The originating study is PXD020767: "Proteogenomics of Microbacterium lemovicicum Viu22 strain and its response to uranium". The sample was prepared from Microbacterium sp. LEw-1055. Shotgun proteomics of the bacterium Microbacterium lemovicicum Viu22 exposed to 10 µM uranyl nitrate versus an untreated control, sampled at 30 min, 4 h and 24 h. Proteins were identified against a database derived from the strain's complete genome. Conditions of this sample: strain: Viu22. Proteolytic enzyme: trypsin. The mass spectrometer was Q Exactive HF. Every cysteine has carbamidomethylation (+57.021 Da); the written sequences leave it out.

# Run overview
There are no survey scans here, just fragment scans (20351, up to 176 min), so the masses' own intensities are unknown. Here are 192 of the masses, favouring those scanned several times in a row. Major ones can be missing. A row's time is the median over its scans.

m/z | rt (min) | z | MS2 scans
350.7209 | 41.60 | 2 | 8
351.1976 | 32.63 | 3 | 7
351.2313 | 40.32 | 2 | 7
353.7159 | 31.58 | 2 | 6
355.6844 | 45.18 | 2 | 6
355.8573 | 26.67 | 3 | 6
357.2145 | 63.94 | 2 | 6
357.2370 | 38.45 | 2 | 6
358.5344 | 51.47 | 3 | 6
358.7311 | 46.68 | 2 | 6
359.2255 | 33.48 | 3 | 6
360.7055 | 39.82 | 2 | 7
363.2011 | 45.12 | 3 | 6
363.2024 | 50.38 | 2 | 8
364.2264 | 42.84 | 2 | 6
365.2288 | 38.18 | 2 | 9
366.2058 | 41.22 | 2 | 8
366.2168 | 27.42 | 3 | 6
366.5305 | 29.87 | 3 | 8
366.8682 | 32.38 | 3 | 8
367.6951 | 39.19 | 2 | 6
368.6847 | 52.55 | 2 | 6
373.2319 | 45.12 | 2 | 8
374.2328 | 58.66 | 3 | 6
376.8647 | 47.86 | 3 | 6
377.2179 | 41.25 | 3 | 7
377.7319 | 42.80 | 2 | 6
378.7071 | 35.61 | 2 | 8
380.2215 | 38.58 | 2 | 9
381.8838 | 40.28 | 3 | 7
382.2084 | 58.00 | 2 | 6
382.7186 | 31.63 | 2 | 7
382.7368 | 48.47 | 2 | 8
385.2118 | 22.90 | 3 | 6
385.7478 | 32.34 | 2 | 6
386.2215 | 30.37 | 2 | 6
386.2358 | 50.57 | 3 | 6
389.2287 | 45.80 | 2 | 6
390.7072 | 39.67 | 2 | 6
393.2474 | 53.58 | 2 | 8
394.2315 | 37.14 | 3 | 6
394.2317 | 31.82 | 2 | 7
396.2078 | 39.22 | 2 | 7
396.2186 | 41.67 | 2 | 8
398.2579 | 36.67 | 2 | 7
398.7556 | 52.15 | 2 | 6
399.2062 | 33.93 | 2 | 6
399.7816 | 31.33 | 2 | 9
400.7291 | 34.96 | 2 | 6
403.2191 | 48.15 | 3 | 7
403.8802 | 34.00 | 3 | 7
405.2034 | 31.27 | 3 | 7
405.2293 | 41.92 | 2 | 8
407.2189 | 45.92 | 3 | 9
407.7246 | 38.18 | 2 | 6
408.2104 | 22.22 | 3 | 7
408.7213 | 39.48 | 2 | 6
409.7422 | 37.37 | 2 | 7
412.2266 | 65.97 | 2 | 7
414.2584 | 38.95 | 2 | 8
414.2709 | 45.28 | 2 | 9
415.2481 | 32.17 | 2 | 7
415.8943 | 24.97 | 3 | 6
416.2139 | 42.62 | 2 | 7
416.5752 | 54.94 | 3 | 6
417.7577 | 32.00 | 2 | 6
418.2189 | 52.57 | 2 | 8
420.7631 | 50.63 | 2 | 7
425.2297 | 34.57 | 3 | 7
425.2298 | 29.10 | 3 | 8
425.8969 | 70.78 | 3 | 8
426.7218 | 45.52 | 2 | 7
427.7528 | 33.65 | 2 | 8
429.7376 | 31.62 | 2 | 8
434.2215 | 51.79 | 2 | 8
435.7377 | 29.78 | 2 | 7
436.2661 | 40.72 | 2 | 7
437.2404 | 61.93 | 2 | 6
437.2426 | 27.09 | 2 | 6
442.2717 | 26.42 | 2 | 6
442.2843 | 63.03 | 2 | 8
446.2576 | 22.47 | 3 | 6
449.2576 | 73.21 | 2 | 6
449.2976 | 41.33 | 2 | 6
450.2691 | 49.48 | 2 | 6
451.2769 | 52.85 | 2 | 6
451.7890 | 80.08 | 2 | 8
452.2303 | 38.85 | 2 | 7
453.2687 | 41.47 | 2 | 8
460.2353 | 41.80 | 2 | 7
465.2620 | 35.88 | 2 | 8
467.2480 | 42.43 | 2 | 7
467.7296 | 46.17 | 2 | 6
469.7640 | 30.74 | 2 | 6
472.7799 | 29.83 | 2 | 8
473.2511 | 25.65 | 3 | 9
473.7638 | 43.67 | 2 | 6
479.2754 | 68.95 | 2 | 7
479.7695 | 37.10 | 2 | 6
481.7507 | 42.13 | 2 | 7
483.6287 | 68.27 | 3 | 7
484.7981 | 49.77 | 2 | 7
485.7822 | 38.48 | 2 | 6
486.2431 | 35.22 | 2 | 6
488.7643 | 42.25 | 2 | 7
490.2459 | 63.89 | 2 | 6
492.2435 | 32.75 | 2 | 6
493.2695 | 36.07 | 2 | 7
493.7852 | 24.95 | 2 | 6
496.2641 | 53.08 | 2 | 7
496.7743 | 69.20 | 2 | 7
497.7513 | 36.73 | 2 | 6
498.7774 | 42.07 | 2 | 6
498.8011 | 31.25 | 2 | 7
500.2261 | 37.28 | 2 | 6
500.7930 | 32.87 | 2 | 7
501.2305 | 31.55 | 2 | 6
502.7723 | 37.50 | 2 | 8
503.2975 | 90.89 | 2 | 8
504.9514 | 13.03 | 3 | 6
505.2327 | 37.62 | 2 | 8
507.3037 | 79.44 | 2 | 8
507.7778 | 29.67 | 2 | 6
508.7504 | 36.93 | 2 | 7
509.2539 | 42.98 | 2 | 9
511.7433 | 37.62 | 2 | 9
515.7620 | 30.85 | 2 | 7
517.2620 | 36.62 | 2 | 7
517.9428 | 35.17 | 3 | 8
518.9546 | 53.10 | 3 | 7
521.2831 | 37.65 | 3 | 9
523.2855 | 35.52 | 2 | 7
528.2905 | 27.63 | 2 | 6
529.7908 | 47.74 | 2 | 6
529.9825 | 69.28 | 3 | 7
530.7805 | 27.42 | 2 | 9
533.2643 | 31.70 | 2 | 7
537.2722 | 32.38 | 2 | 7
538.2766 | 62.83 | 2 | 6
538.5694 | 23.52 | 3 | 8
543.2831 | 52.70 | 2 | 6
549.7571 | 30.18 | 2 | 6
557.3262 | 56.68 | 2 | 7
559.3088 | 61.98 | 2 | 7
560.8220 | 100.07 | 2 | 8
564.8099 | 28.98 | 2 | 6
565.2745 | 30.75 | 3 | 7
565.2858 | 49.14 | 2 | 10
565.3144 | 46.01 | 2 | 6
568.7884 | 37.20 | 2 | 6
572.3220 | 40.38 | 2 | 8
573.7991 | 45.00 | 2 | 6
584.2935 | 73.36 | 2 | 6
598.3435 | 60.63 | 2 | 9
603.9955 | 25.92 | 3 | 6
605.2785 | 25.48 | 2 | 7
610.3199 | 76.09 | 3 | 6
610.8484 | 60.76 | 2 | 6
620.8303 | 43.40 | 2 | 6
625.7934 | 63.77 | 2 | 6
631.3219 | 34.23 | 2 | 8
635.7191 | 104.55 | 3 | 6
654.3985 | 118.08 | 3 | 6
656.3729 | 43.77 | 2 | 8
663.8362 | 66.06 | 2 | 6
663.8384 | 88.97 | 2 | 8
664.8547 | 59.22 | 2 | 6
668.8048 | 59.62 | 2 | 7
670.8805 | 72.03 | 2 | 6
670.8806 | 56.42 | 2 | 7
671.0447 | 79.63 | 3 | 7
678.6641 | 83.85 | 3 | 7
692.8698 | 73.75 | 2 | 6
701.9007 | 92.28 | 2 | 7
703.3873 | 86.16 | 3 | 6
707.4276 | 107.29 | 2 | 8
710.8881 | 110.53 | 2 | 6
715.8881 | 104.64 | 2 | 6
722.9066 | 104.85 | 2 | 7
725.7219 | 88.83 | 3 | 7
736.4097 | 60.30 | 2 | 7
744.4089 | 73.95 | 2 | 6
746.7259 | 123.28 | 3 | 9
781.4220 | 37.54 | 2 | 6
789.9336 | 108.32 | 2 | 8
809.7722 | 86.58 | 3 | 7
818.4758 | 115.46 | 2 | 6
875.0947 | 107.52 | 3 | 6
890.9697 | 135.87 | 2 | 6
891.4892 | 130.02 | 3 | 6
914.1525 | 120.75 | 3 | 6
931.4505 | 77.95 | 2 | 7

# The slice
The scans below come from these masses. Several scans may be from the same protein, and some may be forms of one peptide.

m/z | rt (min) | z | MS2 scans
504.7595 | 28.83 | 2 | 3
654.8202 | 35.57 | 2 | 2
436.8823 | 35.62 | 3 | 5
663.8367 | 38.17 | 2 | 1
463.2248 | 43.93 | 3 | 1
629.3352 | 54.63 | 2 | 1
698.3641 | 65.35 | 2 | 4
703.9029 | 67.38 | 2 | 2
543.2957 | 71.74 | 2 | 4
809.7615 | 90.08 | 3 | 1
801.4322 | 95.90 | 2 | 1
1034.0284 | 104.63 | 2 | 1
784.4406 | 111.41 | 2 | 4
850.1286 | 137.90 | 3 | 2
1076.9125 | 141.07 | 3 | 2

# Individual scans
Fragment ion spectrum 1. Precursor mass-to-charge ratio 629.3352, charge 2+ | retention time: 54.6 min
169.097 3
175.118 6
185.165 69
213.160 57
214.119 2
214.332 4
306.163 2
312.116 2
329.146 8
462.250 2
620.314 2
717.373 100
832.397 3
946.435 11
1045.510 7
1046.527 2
Peptide: VLVNDPGTGVMR
Match probability: 0.99
Peak assignments: [(175.118, "y1"), (185.165, "a2"), (213.160, "b2"), (214.119, "internal VN"), (306.163, "y2"), (329.146, "internal VND"), (462.250, "y4"), (620.314, "y6"), (717.373, "y7"), (832.397, "y8"), (946.435, "y9"), (1045.510, "y10")]

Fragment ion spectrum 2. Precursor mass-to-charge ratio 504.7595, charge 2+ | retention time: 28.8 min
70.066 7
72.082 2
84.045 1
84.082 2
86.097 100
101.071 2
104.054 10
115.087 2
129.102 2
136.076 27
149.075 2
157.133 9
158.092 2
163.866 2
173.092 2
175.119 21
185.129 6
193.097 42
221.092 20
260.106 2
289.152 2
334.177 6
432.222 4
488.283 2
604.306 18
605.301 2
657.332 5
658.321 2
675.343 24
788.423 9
Peptide: GYIATAQER
Match probability: 0.99
Peak assignments: [(84.045, "imm E-H2O"), (86.097, "imm L/I"), (101.071, "imm Q"), (136.076, "imm Y"), (157.133, "internal IA-CO"), (158.092, "y1-NH3"), (173.092, "internal AT"), (175.119, "y1"), (185.129, "internal IA"), (193.097, "a2"), (221.092, "b2"), (334.177, "b3"), (432.222, "y3"), (604.306, "y5"), (657.332, "y6-H2O"), (658.321, "y6-NH3"), (675.343, "y6"), (788.423, "y7")]

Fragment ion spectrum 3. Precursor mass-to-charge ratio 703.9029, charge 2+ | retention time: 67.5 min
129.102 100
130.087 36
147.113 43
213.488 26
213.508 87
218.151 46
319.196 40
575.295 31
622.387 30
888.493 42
Peptide: VRGFDITVVTTAK
Match probability: 0.90
Peak assignments: [(129.102, "y1-H2O"), (130.087, "y1-NH3"), (147.113, "y1"), (218.151, "y2"), (319.196, "y3"), (575.295, "b5"), (888.493, "b8")]

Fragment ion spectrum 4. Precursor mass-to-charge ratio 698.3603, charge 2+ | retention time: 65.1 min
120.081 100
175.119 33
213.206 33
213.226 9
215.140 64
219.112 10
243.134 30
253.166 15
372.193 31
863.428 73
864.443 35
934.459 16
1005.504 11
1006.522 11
Peptide: ELFAAPQQAYTR as its M+1 isotope
Match probability: 0.90
Peak assignments: [(120.081, "imm F"), (175.119, "y1"), (215.140, "a2"), (219.112, "internal FA"), (243.134, "b2"), (372.193, "b3-H2O"), (863.428, "y7"), (934.459, "y8"), (1005.504, "y9")]

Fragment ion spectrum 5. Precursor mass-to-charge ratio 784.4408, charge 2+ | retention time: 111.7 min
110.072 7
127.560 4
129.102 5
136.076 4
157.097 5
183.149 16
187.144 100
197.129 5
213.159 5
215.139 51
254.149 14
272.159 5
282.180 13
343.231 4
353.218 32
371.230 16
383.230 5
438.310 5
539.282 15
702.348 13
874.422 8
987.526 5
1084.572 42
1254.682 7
Peptide: TIVGLPLATYFSGTK
Match probability: 0.99
Peak assignments: [(129.102, "y1-H2O"), (136.076, "imm Y"), (157.097, "internal VG"), (187.144, "a2"), (197.129, "b2-H2O"), (213.159, "internal IV"), (215.139, "b2"), (282.180, "internal PLA"), (353.218, "b4-H2O"), (371.230, "b4"), (383.230, "internal PLAT"), (539.282, "y5"), (702.348, "y6"), (874.422, "y8"), (987.526, "y9"), (1084.572, "y10"), (1254.682, "y12")]

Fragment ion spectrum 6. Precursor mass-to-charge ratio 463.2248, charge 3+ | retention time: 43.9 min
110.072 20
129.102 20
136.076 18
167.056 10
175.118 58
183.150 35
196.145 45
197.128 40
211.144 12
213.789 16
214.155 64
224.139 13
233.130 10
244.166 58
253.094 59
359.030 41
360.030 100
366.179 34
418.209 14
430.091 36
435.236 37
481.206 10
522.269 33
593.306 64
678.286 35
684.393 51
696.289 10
Peptide: DHLDAGSVASPYR
Match probability: 0.99
Peak assignments: [(110.072, "imm H"), (136.076, "imm Y"), (175.118, "y1"), (253.094, "b2"), (366.179, "b3"), (418.209, "y3-NH3"), (435.236, "y3"), (481.206, "b4"), (522.269, "y4"), (593.306, "y5"), (678.286, "b7-H2O")]

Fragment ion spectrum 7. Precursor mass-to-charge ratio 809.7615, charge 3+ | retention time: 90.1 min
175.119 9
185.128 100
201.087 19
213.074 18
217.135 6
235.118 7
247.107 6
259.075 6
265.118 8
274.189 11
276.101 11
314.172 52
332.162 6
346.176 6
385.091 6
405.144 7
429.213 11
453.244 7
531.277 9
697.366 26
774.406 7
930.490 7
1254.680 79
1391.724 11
Peptide: IAEYPFTTLHPNLGVVQSGEVR
Match probability: 0.90
Peak assignments: [(175.119, "y1"), (185.128, "b2"), (201.087, "internal AE"), (235.118, "internal HP"), (274.189, "y2"), (314.172, "b3"), (346.176, "internal PFT"), (453.244, "internal TTLH"), (697.366, "internal PFTTLH"), (774.406, "y7"), (930.490, "y9"), (1254.680, "y12"), (1391.724, "y13")]

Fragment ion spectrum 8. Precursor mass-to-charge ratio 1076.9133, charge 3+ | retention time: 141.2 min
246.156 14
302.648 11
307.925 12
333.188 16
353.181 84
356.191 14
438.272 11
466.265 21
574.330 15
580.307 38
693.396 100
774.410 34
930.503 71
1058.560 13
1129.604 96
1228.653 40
Peptide: (pyro)-QIQLNILEVKNPEADAQLVAQGVAEQLSAR
Match probability: 0.90
Peak assignments: [(246.156, "y2"), (333.188, "y3"), (353.181, "b3"), (356.191, "internal QLN"), (438.272, "a4"), (466.265, "b4"), (574.330, "y5"), (580.307, "b5"), (693.396, "b6"), (774.410, "y7"), (930.503, "y9"), (1058.560, "y10"), (1129.604, "y11"), (1228.653, "y12")]

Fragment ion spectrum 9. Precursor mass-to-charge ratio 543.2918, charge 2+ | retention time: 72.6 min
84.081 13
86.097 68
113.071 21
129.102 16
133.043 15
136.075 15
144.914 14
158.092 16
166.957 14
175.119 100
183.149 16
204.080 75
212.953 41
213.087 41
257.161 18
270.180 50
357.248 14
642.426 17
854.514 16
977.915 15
Peptide: unassigned

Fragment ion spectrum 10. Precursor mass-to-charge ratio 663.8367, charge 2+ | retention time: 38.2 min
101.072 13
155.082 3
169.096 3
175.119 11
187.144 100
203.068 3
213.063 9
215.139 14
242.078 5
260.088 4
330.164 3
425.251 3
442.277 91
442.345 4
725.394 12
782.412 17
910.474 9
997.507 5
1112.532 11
Peptide: TIDSGAGPADPAVR
Match probability: 0.99
Peak assignments: [(155.082, "internal GP"), (169.096, "internal PA"), (175.119, "y1"), (187.144, "a2"), (203.068, "internal DS"), (215.139, "b2"), (242.078, "internal DSG-H2O"), (260.088, "internal DSG"), (330.164, "b3"), (425.251, "y4-NH3"), (442.277, "y4"), (725.394, "y7"), (782.412, "y8"), (910.474, "y10"), (997.507, "y11"), (1112.532, "y12")]

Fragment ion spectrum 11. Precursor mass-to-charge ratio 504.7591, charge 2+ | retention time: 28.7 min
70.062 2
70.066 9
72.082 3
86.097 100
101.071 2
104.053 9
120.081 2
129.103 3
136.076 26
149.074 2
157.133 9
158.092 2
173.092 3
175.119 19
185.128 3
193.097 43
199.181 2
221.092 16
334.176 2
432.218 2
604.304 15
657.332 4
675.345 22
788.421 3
Same precursor as scan 2 and at about the same time. Shared peaks include scan 2's b2, b3, y1, y3, y5, y6 and y7.
Peptide: GYIATAQER
Match probability: 0.99
Peak assignments: [(86.097, "imm L/I"), (101.071, "imm Q"), (136.076, "imm Y"), (157.133, "internal IA-CO"), (158.092, "y1-NH3"), (173.092, "internal AT"), (175.119, "y1"), (185.128, "internal IA"), (193.097, "a2"), (221.092, "b2"), (334.176, "b3"), (432.218, "y3"), (604.304, "y5"), (657.332, "y6-H2O"), (675.345, "y6"), (788.421, "y7")]

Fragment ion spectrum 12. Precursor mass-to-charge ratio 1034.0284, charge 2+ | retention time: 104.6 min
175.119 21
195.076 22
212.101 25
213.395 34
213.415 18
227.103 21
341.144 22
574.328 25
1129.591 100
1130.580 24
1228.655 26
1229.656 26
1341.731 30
Relative to scan 8, this peptide measures about 1161.68 Da lighter. Shared peaks include that scan's y5, y11 and y12.
Peptide: NPEADAQLVAQGVAEQLSAR
Match probability: 0.90
Peak assignments: [(175.119, "y1"), (195.076, "b2-NH3"), (212.101, "b2"), (227.103, "internal PE"), (341.144, "b3"), (574.328, "y5"), (1129.591, "y11"), (1228.655, "y12"), (1229.656, "y12 iso1"), (1341.731, "y13")]

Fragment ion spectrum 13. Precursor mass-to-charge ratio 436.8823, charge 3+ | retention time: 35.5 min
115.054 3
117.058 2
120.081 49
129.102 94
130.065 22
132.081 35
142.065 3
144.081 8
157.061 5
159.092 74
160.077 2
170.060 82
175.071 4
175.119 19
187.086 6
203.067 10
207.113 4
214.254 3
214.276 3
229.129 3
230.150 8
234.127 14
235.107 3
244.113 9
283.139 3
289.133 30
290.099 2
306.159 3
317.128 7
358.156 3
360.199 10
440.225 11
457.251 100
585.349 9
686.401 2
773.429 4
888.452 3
Peptide: WFSDSTKPGQR
Match probability: 0.99
Peak assignments: [(120.081, "imm F"), (159.092, "imm W"), (175.071, "internal SD-CO"), (175.119, "y1"), (203.067, "internal SD"), (207.113, "internal FS-CO"), (229.129, "y4++"), (230.150, "internal TK"), (235.107, "internal FS"), (283.139, "internal PGQ"), (290.099, "internal SDS"), (306.159, "a2"), (360.199, "y3"), (440.225, "y4-NH3"), (457.251, "y4"), (585.349, "y5"), (686.401, "y6"), (773.429, "y7"), (888.452, "y8")]

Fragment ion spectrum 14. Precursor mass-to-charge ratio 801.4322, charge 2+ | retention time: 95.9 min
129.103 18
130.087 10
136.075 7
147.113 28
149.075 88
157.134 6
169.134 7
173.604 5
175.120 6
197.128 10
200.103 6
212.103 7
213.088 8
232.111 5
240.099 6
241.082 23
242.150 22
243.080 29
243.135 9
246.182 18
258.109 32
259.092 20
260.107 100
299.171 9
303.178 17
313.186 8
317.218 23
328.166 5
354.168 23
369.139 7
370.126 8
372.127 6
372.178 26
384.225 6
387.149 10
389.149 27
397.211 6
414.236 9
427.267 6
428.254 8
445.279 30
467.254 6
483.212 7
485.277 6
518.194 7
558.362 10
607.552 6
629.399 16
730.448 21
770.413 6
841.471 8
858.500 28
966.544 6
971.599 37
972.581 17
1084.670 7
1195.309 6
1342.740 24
Peptide: MQEELLQTAIQAVK
Match probability: 0.99
Peak assignments: [(129.103, "y1-H2O"), (130.087, "y1-NH3"), (147.113, "y1"), (200.103, "internal QA"), (232.111, "a2"), (240.099, "internal QE-H2O"), (241.082, "internal EE-H2O"), (242.150, "internal LQ"), (243.080, "b2-NH3"), (243.135, "internal EL"), (246.182, "y2"), (258.109, "internal QE"), (259.092, "internal EE"), (260.107, "b2"), (299.171, "internal QAV"), (313.186, "internal AIQ"), (317.218, "y3"), (354.168, "internal EEL-H2O"), (369.139, "internal QEE-H2O"), (372.127, "b3-NH3"), (372.178, "internal EEL"), (384.225, "internal AIQA"), (387.149, "internal QEE"), (389.149, "b3"), (414.236, "internal LQTA"), (427.267, "y4-H2O"), (428.254, "y4-NH3"), (445.279, "y4"), (518.194, "b4"), (558.362, "y5"), (629.399, "y6"), (730.448, "y7"), (841.471, "y8-NH3"), (858.500, "y8"), (971.599, "y9"), (1084.670, "y10")]

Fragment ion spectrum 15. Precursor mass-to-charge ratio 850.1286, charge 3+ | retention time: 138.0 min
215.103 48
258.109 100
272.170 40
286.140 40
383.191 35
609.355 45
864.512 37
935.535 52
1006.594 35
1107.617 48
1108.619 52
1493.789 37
Peptide: VDAAASVVASALSDALTAAGVVHTVPR
Match probability: 0.90
Peak assignments: [(215.103, "b2"), (258.109, "internal DAA"), (272.170, "y2"), (286.140, "b3"), (609.355, "y5"), (864.512, "y8"), (935.535, "y9"), (1006.594, "y10"), (1107.617, "y11"), (1108.619, "y11 iso1"), (1493.789, "y15")]

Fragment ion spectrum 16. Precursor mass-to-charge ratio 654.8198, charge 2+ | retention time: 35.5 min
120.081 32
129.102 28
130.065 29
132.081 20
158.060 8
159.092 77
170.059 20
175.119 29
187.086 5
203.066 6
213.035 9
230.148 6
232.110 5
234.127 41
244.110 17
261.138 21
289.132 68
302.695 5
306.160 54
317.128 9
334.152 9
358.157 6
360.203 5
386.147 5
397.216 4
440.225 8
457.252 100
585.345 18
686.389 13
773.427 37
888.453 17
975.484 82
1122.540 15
The same neutral mass as scan 13, in a different charge state and at about the same time. Recurring here: that scan's y1, y3, y4, y5, y6, y7 and y8.
Peptide: WFSDSTKPGQR
Match probability: 0.99
Peak assignments: [(120.081, "imm F"), (159.092, "imm W"), (175.119, "y1"), (203.066, "internal SD"), (230.148, "internal TK"), (306.160, "a2"), (334.152, "b2"), (360.203, "y3"), (440.225, "y4-NH3"), (457.252, "y4"), (585.345, "y5"), (686.389, "y6"), (773.427, "y7"), (888.453, "y8"), (975.484, "y9")]

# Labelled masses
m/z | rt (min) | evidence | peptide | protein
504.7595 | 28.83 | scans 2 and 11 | GYIATAQER | -
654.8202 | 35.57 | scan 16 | WFSDSTKPGQR | rpsC
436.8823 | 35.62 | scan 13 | WFSDSTKPGQR | rpsC
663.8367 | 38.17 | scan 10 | TIDSGAGPADPAVR | -
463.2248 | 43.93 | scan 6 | DHLDAGSVASPYR | hutU
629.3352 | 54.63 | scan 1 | VLVNDPGTGVMR | a variant or close relative of hutU
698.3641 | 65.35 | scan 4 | ELFAAPQQAYTR as its M+1 isotope | -
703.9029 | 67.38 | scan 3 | VRGFDITVVTTAK | rplE
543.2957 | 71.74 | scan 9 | unlabelled | -
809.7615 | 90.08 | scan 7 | IAEYPFTTLHPNLGVVQSGEVR | -
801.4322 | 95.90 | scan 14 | MQEELLQTAIQAVK | -
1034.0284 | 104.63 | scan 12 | NPEADAQLVAQGVAEQLSAR | rpsC
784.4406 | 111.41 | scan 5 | TIVGLPLATYFSGTK | -
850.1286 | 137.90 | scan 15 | VDAAASVVASALSDALTAAGVVHTVPR | -
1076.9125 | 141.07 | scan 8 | (pyro)-QIQLNILEVKNPEADAQLVAQGVAEQLSAR | rpsC

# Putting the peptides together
- Scans 1 and 6: 2 peptides of Urocanate hydratase (hutU, A0AAJ6ANV2, Microbacterium maritypicum) or of its close relatives.
- Scans 8, 12, 13 and 16: 3 peptides of Small ribosomal subunit protein uS3 (rpsC, A0A2T7WQT6, Microbacterium testaceum). These scans cover residues 22-32 and 102-131 of its 252 residues.